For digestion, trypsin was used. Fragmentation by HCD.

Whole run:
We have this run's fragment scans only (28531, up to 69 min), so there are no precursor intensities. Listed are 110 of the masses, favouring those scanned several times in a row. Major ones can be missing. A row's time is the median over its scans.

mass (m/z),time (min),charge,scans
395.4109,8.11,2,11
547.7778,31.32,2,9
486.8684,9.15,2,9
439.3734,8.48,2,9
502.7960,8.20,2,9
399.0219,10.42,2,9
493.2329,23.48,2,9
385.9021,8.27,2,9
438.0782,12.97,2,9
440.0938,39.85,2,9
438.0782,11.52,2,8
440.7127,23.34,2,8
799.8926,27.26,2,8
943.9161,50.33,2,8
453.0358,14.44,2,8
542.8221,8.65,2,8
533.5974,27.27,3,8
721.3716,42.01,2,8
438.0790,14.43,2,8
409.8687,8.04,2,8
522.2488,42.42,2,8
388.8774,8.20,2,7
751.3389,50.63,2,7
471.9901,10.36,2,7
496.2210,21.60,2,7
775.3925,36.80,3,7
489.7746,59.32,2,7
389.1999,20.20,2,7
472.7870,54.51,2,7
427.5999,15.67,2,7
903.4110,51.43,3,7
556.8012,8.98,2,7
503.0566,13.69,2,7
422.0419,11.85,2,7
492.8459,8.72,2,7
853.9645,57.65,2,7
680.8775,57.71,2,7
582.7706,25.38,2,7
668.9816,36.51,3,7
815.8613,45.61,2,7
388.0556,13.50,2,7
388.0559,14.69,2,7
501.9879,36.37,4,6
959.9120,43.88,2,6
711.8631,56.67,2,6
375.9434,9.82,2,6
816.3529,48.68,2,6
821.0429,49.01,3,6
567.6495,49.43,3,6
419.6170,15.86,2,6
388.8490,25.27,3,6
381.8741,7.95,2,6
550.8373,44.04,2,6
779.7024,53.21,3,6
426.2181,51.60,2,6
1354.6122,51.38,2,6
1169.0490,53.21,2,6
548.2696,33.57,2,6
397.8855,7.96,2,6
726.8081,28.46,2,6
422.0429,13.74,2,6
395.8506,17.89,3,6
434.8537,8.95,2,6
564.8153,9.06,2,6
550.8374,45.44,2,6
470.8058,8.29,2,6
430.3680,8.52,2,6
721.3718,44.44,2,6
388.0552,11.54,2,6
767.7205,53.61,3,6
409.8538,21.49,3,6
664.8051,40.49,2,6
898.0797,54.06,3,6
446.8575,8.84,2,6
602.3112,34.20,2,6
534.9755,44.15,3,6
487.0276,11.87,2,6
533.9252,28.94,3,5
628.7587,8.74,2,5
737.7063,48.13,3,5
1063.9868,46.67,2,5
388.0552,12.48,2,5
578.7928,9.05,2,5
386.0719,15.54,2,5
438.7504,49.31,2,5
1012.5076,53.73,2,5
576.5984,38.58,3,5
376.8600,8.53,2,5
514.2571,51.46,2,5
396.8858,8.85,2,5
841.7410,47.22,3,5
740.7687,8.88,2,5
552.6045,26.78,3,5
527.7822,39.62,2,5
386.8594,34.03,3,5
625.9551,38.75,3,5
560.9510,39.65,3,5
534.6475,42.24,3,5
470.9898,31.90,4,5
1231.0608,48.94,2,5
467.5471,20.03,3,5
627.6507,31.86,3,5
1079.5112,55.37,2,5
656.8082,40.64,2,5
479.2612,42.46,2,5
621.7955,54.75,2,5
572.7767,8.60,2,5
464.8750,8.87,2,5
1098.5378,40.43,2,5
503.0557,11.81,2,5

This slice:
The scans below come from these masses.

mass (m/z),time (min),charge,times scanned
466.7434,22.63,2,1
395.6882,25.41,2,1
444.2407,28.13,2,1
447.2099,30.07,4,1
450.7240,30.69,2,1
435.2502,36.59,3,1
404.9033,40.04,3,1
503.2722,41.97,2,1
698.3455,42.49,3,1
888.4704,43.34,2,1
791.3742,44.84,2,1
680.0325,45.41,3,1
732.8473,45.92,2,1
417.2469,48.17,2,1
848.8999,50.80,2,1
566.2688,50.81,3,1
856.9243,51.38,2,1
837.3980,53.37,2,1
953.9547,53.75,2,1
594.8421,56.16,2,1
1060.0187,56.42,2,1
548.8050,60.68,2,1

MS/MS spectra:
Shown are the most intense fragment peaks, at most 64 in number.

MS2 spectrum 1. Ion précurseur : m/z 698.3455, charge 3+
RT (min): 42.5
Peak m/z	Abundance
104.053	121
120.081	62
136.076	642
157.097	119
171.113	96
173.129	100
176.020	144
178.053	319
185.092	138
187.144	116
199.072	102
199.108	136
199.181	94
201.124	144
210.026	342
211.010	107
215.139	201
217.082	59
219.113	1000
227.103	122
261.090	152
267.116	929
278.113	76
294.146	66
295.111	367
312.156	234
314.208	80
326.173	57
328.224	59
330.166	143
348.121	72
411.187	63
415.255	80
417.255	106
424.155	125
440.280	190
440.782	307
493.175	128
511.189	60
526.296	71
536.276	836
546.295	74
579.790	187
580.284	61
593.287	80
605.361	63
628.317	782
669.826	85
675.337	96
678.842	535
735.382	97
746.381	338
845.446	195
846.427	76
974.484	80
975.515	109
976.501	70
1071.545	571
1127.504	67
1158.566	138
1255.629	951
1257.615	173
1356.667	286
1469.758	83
Matches:
* YMESIITPSPEVAEENRK 99%
Fragment matches: 417.26 is y3 | 546.30 is y4 | 675.34 is y5 | 746.38 is y6 | 845.45 is y7 | 974.48 is y8 | 1071.55 is y9 | 536.28 is y9 2+ | 1158.57 is y10 | 579.79 is y10 2+ | 1255.63 is y11 | 628.32 is y11 2+ | 1356.67 is y12 | 678.84 is y12 2+ | 1469.76 is y13 | 735.38 is y13 2+ | 295.11 is b2 | 424.16 is b3 | 511.19 is b4 | 669.83 is y12-H2O 2+ | 493.18 is b4-H2O | 267.12 is a2 | 157.10 is int(PS-CO) | 171.11 is int(VA) | 173.13 is int(SI-CO) | 185.09 is int(PS) | 187.14 is int(IT-CO) | 199.07 is int(ES-H2O) | 199.11 is int(TP) | 201.12 is int(SI) | 215.14 is int(IT) | 217.08 is int(ES) | 227.10 is int(PE) | 261.09 is int(ME) | 312.16 is int(ESI-H2O) | 314.21 is int(SII) | 326.17 is int(PEV) | 328.22 is int(IIT) | 330.17 is int(ESI) | 348.12 is int(MES) | 411.19 is int(PSPE) | 415.26 is int(SIIT) | 104.05 is imm. M | 136.08 is imm. Y

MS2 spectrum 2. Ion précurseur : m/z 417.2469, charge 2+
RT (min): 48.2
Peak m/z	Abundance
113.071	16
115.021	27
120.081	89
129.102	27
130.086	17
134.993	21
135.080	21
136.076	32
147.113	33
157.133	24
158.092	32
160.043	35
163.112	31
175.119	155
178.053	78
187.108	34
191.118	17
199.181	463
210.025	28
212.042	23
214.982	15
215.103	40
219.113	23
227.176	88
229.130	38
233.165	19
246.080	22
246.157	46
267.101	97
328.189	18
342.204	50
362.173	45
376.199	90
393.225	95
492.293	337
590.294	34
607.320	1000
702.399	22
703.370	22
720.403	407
Matches:
* ILDVFAR 98%
Fragment matches: 175.12 is y1 | 246.16 is y2 | 393.23 is y3 | 492.29 is y4 | 607.32 is y5 | 720.40 is y6 | 227.18 is b2 | 342.20 is b3 | 158.09 is y1-NH3 | 229.13 is y2-NH3 | 376.20 is y3-NH3 | 590.29 is y5-NH3 | 702.40 is y6-H2O | 199.18 is a2 | 187.11 is int(DV-CO) | 191.12 is int(FA-CO) | 215.10 is int(DV) | 219.11 is int(FA) | 328.19 is int(LDV) | 362.17 is int(DVF) | 120.08 is imm. F

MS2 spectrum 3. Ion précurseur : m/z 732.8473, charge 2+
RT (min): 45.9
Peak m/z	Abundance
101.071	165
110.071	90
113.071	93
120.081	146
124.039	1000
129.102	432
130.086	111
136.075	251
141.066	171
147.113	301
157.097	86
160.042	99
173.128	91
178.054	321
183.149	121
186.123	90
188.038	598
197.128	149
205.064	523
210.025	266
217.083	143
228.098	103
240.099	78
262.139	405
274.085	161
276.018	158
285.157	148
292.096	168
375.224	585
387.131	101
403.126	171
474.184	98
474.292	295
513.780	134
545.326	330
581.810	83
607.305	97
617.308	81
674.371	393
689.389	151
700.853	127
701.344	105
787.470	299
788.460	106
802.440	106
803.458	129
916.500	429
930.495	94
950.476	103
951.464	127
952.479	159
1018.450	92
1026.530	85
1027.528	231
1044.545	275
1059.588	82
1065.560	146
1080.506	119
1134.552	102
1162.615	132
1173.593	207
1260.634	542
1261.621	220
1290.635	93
Matches:
* GM(ox)SEQEIEAVLDK 99%
Fragment matches: 147.11 is y1 | 262.14 is y2 | 375.22 is y3 | 474.29 is y4 | 545.33 is y5 | 674.37 is y6 | 916.50 is y8 | 1173.59 is y10 | 1260.63 is y11 | 205.06 is b2 | 292.10 is b3 | 129.10 is y1-H2O | 130.09 is y1-NH3 | 1027.53 is y9-NH3 | 513.78 is y9-H2O 2+ | 141.07 is b2-CH4SO | 228.10 is b3-CH4SO | 274.09 is b3-H2O | 403.13 is b4-H2O | 700.85 is precursor-CH4SO 2+ | 217.08 is int(SE) | 474.18 is int(SEQE) | 101.07 is imm. Q

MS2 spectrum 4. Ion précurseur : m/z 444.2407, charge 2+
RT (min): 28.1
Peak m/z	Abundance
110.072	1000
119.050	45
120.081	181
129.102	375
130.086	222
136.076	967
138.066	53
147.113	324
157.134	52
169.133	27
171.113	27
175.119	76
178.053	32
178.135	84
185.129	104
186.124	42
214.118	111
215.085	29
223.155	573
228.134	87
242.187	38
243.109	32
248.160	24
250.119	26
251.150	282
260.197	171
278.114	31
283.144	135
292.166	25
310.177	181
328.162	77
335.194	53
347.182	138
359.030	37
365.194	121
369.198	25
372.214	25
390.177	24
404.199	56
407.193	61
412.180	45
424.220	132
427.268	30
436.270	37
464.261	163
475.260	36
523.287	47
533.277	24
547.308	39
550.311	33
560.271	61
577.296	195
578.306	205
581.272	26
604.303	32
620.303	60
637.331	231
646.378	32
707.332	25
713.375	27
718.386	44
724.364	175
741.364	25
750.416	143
Matches:
* HINVNYK 99%
Fragment matches: 147.11 is y1 | 310.18 is y2 | 424.22 is y3 | 523.29 is y4 | 637.33 is y5 | 750.42 is y6 | 251.15 is b2 | 365.19 is b3 | 464.26 is b4 | 578.31 is b5 | 741.36 is b6 | 129.10 is y1-H2O | 130.09 is y1-NH3 | 292.17 is y2-H2O | 407.19 is y3-NH3 | 620.30 is y5-NH3 | 347.18 is b3-H2O | 223.16 is a2 | 436.27 is a4 | 550.31 is a5 | 713.38 is a6 | 186.12 is int(NV-CO) | 214.12 is int(NV) | 228.13 is int(IN) | 250.12 is int(NY-CO) | 278.11 is int(NY) | 328.16 is int(NVN) | 110.07 is imm. H | 136.08 is imm. Y

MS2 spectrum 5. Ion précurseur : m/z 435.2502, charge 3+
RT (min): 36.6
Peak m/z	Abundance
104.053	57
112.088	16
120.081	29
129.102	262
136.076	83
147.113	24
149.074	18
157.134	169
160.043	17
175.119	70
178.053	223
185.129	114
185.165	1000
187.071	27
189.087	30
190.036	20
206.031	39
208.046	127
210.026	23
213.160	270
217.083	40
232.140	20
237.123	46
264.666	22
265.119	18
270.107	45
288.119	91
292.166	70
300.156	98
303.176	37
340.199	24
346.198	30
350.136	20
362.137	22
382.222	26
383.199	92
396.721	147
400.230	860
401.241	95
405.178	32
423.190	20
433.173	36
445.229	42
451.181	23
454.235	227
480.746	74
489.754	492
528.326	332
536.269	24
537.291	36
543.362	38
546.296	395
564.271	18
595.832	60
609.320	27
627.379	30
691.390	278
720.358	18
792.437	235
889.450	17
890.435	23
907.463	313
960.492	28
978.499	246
Matches:
* LVIADTYKPAGR 99%
Fragment matches: 175.12 is y1 | 232.14 is y2 | 303.18 is y3 | 400.23 is y4 | 528.33 is y5 | 264.67 is y5 2+ | 691.39 is y6 | 346.20 is y6 2+ | 792.44 is y7 | 396.72 is y7 2+ | 907.46 is y8 | 454.24 is y8 2+ | 978.50 is y9 | 489.75 is y9 2+ | 546.30 is y10 2+ | 595.83 is y11 2+ | 213.16 is b2 | 382.22 is y4-H2O | 889.45 is y8-H2O | 890.44 is y8-NH3 | 445.23 is y8-H2O 2+ | 960.49 is y9-H2O | 480.75 is y9-H2O 2+ | 537.29 is y10-H2O 2+ | 185.17 is a2 | 157.13 is int(IA-CO) | 185.13 is int(IA) | 187.07 is int(AD) | 189.09 is int(DT-CO) | 217.08 is int(DT) | 237.12 is int(TY-CO) | 265.12 is int(TY) | 270.11 is int(ADT-H2O) | 288.12 is int(ADT) | 292.17 is int(YK) | 300.16 is int(IAD) | 451.18 is int(ADTY) | 112.09 is imm. R-NH3 | 136.08 is imm. Y

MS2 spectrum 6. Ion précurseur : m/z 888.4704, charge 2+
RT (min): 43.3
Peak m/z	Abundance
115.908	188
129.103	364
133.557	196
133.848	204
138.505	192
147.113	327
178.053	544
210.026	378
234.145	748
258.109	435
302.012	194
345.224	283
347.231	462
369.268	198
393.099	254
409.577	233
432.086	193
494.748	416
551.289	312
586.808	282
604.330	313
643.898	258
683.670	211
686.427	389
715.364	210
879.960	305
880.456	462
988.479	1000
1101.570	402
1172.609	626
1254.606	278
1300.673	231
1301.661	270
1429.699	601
Matches:
* RVLC(cam)ASTAELAQELSK 99%
Fragment matches: 147.11 is y1 | 234.15 is y2 | 347.23 is y3 | 604.33 is y5 | 988.48 is b9 | 494.75 is b9 2+ | 1101.57 is b10 | 551.29 is b10 2+ | 1172.61 is b11 | 586.81 is b11 2+ | 1300.67 is b12 | 1429.70 is b13 | 715.36 is b13 2+ | 129.10 is y1-H2O | 879.96 is precursor-NH3 2+ | 258.11 is int(QE) | 880.46 is precursor-NH3 2+ 13C

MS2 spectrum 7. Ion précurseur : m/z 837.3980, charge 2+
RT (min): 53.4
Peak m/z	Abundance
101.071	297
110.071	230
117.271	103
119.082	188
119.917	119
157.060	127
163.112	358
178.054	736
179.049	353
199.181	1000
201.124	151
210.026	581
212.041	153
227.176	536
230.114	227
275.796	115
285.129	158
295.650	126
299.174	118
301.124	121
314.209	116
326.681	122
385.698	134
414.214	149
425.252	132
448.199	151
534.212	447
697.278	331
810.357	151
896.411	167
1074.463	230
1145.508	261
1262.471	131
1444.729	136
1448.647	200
Matches:
* LLSSQATYLYHFAC(cam) 90%
Fragment matches: 179.05 is y1 | 534.21 is y4 | 697.28 is y5 | 810.36 is y6 | 1074.46 is y8 | 1145.51 is y9 | 227.18 is b2 | 314.21 is b3 | 199.18 is a2 | 201.12 is int(LS) | 414.21 is int(LYH) | 448.20 is int(YHF) | 101.07 is imm. Q | 110.07 is imm. H

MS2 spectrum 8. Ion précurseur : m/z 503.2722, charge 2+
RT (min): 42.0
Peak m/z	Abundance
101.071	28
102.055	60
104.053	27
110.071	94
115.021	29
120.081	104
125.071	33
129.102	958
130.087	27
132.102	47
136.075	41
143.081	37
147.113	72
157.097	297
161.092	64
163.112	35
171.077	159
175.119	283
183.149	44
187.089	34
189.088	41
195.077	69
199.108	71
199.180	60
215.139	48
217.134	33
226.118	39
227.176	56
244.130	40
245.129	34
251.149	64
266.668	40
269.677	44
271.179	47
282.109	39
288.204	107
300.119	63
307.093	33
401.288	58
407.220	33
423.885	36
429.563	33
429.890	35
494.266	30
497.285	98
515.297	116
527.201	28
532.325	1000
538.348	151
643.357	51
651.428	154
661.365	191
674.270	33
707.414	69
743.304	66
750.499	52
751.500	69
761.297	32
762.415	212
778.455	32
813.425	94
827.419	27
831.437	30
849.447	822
Matches:
* GVSTEPFLR 99%
Fragment matches: 175.12 is y1 | 288.20 is y2 | 532.33 is y4 | 266.67 is y4 2+ | 661.37 is y5 | 762.42 is y6 | 849.45 is y7 | 157.10 is b2 | 244.13 is b3 | 271.18 is y2-NH3 | 515.30 is y4-NH3 | 643.36 is y5-H2O | 226.12 is b3-H2O | 129.10 is a2 | 494.27 is precursor-H2O 2+ | 161.09 is int(ST-CO) | 171.08 is int(ST-H2O) | 189.09 is int(ST) | 217.13 is int(PF-CO) | 245.13 is int(PF) | 102.06 is imm. E | 120.08 is imm. F

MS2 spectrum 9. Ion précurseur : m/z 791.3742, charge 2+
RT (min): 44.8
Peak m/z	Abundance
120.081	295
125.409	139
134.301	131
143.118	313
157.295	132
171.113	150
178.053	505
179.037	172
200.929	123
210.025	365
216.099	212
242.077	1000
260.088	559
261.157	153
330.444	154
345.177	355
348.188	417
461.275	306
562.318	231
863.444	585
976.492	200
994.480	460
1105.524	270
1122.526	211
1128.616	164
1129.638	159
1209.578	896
Matches:
* DSGISQMSDVTLSNK 99%
Fragment matches: 261.16 is y2 | 348.19 is y3 | 461.28 is y4 | 562.32 is y5 | 863.44 is y8 | 994.48 is y9 | 1122.53 is y10 | 1209.58 is y11 | 260.09 is b3 | 976.49 is y9-H2O | 1105.52 is y10-NH3 | 242.08 is b3-H2O | 143.12 is int(GI-CO) | 171.11 is int(GI) | 216.10 is int(SQ) | 345.18 is int(SGIS)

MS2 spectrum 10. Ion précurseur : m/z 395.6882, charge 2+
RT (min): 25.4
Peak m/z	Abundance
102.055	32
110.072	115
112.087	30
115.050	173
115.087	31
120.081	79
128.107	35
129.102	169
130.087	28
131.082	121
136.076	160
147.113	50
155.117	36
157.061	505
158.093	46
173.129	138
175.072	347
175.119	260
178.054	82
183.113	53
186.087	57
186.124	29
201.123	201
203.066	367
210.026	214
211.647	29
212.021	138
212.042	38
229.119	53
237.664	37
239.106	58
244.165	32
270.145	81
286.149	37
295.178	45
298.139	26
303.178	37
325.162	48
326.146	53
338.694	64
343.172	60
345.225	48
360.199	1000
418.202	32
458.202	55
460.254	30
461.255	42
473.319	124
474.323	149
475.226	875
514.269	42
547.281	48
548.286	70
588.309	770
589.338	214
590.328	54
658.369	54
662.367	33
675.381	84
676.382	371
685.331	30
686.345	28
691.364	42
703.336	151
Matches:
* SDLDGQR 99%
Fragment matches: 175.12 is y1 | 303.18 is y2 | 360.20 is y3 | 475.23 is y4 | 588.31 is y5 | 703.34 is y6 | 203.07 is b2 | 158.09 is y1-NH3 | 286.15 is y2-NH3 | 343.17 is y3-NH3 | 458.20 is y4-NH3 | 685.33 is y6-H2O | 298.14 is b3-H2O | 175.07 is a2 | 186.09 is int(GQ) | 201.12 is int(DL-CO) | 229.12 is int(DL) | 112.09 is imm. R-NH3

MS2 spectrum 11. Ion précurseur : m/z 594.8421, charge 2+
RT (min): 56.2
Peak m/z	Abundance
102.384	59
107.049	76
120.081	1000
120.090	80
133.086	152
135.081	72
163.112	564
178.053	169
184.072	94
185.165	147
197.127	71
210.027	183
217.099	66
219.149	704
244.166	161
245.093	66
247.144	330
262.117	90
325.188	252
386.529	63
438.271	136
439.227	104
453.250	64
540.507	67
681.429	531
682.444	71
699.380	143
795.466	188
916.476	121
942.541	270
Matches:
* VFFNPLNLPK 90%
Fragment matches: 244.17 is y2 | 681.43 is y6 | 795.47 is y7 | 942.54 is y8 | 247.14 is b2 | 219.15 is a2 | 262.12 is int(FN) | 325.19 is int(NPL) | 438.27 is int(PLNL) | 439.23 is int(NPLN) | 120.08 is imm. F

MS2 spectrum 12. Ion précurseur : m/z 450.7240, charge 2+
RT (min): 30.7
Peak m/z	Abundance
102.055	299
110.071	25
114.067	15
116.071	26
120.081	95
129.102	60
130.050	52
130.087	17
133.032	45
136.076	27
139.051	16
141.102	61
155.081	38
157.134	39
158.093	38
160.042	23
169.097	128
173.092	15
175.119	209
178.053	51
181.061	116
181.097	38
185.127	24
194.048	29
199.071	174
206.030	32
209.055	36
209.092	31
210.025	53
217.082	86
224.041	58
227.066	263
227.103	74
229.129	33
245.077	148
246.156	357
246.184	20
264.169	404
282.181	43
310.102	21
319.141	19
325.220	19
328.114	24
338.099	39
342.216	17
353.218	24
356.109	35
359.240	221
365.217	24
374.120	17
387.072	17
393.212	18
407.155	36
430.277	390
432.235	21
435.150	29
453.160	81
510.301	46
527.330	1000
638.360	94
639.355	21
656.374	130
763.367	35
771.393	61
Matches:
* EDEPAIAR 99%
Fragment matches: 175.12 is y1 | 246.16 is y2 | 359.24 is y3 | 430.28 is y4 | 527.33 is y5 | 264.17 is y5 2+ | 656.37 is y6 | 771.39 is y7 | 245.08 is b2 | 374.12 is b3 | 158.09 is y1-NH3 | 229.13 is y2-NH3 | 342.22 is y3-NH3 | 510.30 is y5-NH3 | 638.36 is y6-H2O | 227.07 is b2-H2O | 356.11 is b3-H2O | 453.16 is b4-H2O | 102.06 is a1 | 217.08 is a2 | 141.10 is int(PA-CO) | 157.13 is int(AI-CO) | 169.10 is int(PA) | 185.13 is int(AI) | 209.09 is int(EP-H2O) | 227.10 is int(EP) | 282.18 is int(PAI) | 353.22 is int(PAIA)

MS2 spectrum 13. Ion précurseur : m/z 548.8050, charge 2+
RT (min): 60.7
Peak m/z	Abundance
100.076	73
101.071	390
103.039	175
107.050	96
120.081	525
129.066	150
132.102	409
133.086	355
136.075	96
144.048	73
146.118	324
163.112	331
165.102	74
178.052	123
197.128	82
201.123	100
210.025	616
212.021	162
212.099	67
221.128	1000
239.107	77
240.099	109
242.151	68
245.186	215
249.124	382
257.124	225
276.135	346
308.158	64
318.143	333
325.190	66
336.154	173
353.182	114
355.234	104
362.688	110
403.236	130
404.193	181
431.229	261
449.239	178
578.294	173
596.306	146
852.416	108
Matches:
* TFSLFQQLI 99%
Fragment matches: 132.10 is y1 | 245.19 is y2 | 249.12 is b2 | 336.15 is b3 | 449.24 is b4 | 596.31 is b5 | 852.42 is b7 | 355.23 is y3-H2O | 318.14 is b3-H2O | 431.23 is b4-H2O | 578.29 is b5-H2O | 221.13 is a2 | 308.16 is a3 | 201.12 is int(SL) | 242.15 is int(QL) | 257.12 is int(QQ) | 276.14 is int(FQ) | 404.19 is int(FQQ) | 101.07 is imm. Q | 120.08 is imm. F

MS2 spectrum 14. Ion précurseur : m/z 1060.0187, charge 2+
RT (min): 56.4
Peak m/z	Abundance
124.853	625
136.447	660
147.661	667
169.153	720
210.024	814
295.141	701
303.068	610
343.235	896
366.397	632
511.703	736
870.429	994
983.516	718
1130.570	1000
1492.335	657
Matches:
* LDPSQYDGLFISNGPGDPVK 60%
Fragment matches: 343.24 is y3 | 870.43 is y9 | 983.52 is y10 | 1130.57 is y11

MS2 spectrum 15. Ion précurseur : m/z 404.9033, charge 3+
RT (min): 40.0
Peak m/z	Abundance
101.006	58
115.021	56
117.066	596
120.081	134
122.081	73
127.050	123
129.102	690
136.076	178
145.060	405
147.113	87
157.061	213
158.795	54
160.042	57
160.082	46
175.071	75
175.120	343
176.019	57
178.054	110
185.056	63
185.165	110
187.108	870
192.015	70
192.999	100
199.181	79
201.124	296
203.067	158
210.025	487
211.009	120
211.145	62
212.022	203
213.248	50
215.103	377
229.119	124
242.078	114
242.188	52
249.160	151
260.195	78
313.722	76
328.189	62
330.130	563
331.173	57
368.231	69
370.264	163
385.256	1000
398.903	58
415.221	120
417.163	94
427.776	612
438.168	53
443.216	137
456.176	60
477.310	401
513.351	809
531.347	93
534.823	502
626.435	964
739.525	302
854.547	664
Matches:
* GSDVDIIKPLR 99%
Fragment matches: 175.12 is y1 | 385.26 is y3 | 513.35 is y4 | 626.44 is y5 | 313.72 is y5 2+ | 739.53 is y6 | 370.26 is y6 2+ | 854.55 is y7 | 427.78 is y7 2+ | 477.31 is y8 2+ | 534.82 is y9 2+ | 145.06 is b2 | 368.23 is y3-NH3 | 127.05 is b2-H2O | 242.08 is b3-H2O | 456.18 is b5-H2O | 117.07 is a2 | 398.90 is precursor-H2O 3+ | 175.07 is int(SD-CO) | 185.06 is int(SD-H2O) | 187.11 is int(DV-CO) | 201.12 is int(DI-CO) | 203.07 is int(SD) | 211.15 is int(PL) | 215.10 is int(DV) | 229.12 is int(DI) | 242.19 is int(IK) | 328.19 is int(VDI) | 330.13 is int(DVD) | 417.16 is int(SDVD) | 443.22 is int(DVDI)

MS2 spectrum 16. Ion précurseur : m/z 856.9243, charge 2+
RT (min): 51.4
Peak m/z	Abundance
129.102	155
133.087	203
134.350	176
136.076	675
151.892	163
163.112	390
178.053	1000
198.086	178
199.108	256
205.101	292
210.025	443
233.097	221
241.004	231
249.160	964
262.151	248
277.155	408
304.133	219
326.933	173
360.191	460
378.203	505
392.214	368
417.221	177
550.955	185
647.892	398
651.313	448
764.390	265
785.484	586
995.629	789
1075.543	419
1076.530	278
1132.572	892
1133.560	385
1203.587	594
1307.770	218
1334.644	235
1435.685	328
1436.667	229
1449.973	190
Matches:
* YITMAGPDVLC(cam)VSASK at M+1 99%
Fragment matches: 392.21 is y4 | 651.31 is y6 | 764.39 is y7 | 1075.54 is y10 | 1132.57 is y11 | 1203.59 is y12 | 1334.64 is y13 | 1435.69 is y14 | 277.16 is b2 | 378.20 is b3 | 129.10 is y1-H2O | 360.19 is b3-H2O | 249.16 is a2 | 205.10 is int(TM-CO) | 233.10 is int(TM) | 304.13 is int(TMA) | 136.08 is imm. Y

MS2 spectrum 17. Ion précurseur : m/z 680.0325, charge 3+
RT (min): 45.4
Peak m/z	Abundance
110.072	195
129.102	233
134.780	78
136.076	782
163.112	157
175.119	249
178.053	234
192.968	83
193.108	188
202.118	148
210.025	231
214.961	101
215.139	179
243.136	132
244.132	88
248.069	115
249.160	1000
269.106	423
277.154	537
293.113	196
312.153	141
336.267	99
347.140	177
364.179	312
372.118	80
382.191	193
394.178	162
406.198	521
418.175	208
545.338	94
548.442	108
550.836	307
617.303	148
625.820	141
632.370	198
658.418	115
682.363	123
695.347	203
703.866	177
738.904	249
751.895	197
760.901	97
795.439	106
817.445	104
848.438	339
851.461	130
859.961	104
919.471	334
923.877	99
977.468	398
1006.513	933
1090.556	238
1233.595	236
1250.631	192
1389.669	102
Matches:
* LYEILGVSRSASESEIKR at M+1 80%
Fragment matches: 175.12 is y1 | 545.34 is y4 | 848.44 is y7 | 919.47 is y8 | 1006.51 is y9 | 277.15 is b2 | 406.20 is b3 | 632.37 is b5 | 249.16 is a2 | 136.08 is imm. Y

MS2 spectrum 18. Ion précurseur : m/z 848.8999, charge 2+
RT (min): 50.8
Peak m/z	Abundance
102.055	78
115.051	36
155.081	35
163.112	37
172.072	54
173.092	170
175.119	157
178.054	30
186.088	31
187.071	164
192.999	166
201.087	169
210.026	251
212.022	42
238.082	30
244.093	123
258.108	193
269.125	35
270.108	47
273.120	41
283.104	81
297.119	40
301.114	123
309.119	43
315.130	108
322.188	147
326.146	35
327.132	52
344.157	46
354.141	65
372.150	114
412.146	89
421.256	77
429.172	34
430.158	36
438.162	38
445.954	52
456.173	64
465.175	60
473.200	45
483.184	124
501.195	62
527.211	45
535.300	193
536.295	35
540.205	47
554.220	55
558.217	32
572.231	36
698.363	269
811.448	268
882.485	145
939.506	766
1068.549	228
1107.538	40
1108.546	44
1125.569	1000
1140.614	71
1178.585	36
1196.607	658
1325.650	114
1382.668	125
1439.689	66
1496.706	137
Matches:
* AEGGGEAGEGALYNVFR 99%
Fragment matches: 175.12 is y1 | 322.19 is y2 | 421.26 is y3 | 535.30 is y4 | 698.36 is y5 | 811.45 is y6 | 882.49 is y7 | 939.51 is y8 | 1068.55 is y9 | 1125.57 is y10 | 1196.61 is y11 | 1325.65 is y12 | 1382.67 is y13 | 1439.69 is y14 | 1496.71 is y15 | 201.09 is b2 | 258.11 is b3 | 315.13 is b4 | 372.15 is b5 | 501.20 is b6 | 572.23 is b7 | 1108.55 is y10-NH3 | 297.12 is b4-H2O | 354.14 is b5-H2O | 483.18 is b6-H2O | 554.22 is b7-H2O | 173.09 is a2 | 344.16 is a5 | 473.20 is a6 | 115.05 is int(GG) | 172.07 is int(GGG) | 187.07 is int(EG) | 244.09 is int(EGG) | 301.11 is int(EGGG) | 102.06 is imm. E

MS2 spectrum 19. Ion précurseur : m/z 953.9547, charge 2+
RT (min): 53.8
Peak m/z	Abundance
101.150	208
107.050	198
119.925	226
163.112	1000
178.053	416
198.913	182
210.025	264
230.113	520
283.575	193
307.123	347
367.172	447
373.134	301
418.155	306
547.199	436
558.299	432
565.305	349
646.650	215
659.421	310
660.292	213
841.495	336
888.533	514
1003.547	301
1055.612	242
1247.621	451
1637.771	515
Matches:
* SSDQEIEDDPLLVVHPN 99%
Fragment matches: 230.11 is y2 | 367.17 is y3 | 565.31 is y5 | 888.53 is y8 | 1003.55 is y9 | 1247.62 is y11 | 418.16 is b4 | 547.20 is b5 | 660.29 is b6 | 373.13 is int(DQE) | 659.42 is int(PLLVVH)

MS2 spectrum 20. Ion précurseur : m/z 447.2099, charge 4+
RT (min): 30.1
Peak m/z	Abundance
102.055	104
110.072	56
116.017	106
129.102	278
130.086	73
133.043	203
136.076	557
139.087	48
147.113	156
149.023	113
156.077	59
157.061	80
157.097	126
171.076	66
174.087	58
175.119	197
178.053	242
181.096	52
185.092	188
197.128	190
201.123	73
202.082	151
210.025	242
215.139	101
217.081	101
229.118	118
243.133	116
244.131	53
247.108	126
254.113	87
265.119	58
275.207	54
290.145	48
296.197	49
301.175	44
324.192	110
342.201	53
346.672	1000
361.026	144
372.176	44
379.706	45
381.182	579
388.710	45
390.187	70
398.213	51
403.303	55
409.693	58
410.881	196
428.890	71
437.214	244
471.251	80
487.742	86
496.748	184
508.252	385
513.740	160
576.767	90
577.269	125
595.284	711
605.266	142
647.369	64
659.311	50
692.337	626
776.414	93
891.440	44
Matches:
* ELVEYC(cam)TDEEDKKK 99%
Fragment matches: 147.11 is y1 | 275.21 is y2 | 403.30 is y3 | 647.37 is y5 | 324.19 is y5 2+ | 776.41 is y6 | 388.71 is y6 2+ | 891.44 is y7 | 496.75 is y8 2+ | 576.77 is y9 2+ | 243.13 is b2 | 342.20 is b3 | 471.25 is b4 | 129.10 is y1-H2O | 130.09 is y1-NH3 | 379.71 is y6-H2O 2+ | 437.21 is y7-H2O 2+ | 487.74 is y8-H2O 2+ | 102.06 is a1 | 215.14 is a2 | 133.04 is imm. C(cam) | 136.08 is imm. Y | 577.27 is y9 2+ 13C

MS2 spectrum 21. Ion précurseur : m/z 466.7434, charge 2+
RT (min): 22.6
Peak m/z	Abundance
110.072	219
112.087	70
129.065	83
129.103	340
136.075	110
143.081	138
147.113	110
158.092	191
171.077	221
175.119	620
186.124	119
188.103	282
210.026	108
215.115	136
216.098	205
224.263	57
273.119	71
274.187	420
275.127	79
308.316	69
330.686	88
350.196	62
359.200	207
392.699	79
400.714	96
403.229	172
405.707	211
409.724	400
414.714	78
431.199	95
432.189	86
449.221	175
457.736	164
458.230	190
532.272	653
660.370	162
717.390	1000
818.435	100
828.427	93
Matches:
* NTGKEEVR 99%
Fragment matches: 175.12 is y1 | 274.19 is y2 | 403.23 is y3 | 532.27 is y4 | 660.37 is y5 | 330.69 is y5 2+ | 717.39 is y6 | 359.20 is y6 2+ | 818.44 is y7 | 409.72 is y7 2+ | 216.10 is b2 | 273.12 is b3 | 158.09 is y1-NH3 | 350.20 is y6-H2O 2+ | 400.71 is y7-H2O 2+ | 188.10 is a2 | 457.74 is precursor-H2O 2+ | 458.23 is precursor-NH3 2+ | 186.12 is int(GK) | 112.09 is imm. R-NH3

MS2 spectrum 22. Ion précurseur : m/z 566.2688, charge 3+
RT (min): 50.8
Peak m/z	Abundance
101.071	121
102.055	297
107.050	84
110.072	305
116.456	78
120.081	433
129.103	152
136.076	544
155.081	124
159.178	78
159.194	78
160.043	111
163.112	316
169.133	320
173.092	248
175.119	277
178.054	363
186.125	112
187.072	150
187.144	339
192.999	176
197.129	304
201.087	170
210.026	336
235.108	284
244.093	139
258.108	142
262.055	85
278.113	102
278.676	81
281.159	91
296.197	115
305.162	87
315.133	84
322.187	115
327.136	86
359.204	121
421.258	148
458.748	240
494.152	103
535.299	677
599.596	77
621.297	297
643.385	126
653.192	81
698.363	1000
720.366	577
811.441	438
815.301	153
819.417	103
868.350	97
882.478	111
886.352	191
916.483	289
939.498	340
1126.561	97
Same neutral mass as scan 18, in a different charge state and at about the same time. Shared peaks include that scan's y1, y2, y3, y4, y5, y6, y7 and y8.
Matches:
* AEGGGEAGEGALYNVFR 99%
Fragment matches: 175.12 is y1 | 322.19 is y2 | 421.26 is y3 | 535.30 is y4 | 698.36 is y5 | 811.44 is y6 | 882.48 is y7 | 939.50 is y8 | 201.09 is b2 | 258.11 is b3 | 315.13 is b4 | 815.30 is b10 | 886.35 is b11 | 305.16 is y2-NH3 | 868.35 is b11-H2O | 173.09 is a2 | 187.07 is int(EG) | 244.09 is int(EGG) | 278.11 is int(YN) | 102.06 is imm. E | 120.08 is imm. F | 136.08 is imm. Y

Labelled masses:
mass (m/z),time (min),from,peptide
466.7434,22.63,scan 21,NTGKEEVR
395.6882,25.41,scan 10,SDLDGQR
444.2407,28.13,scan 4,HINVNYK
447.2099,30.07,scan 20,ELVEYC(cam)TDEEDKKK
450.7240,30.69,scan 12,EDEPAIAR
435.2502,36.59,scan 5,LVIADTYKPAGR
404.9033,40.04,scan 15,GSDVDIIKPLR
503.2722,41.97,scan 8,GVSTEPFLR
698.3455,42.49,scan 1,YMESIITPSPEVAEENRK
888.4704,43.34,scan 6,RVLC(cam)ASTAELAQELSK
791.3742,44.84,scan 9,DSGISQMSDVTLSNK
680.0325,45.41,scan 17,LYEILGVSRSASESEIKR at M+1 (uncertain)
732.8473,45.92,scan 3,GM(ox)SEQEIEAVLDK
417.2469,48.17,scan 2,ILDVFAR
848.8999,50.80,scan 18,AEGGGEAGEGALYNVFR
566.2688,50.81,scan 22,AEGGGEAGEGALYNVFR
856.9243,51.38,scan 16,YITMAGPDVLC(cam)VSASK at M+1
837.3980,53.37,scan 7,LLSSQATYLYHFAC(cam)
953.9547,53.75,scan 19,SSDQEIEDDPLLVVHPN
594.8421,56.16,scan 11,VFFNPLNLPK
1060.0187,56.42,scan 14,LDPSQYDGLFISNGPGDPVK (uncertain)
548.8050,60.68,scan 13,TFSLFQQLI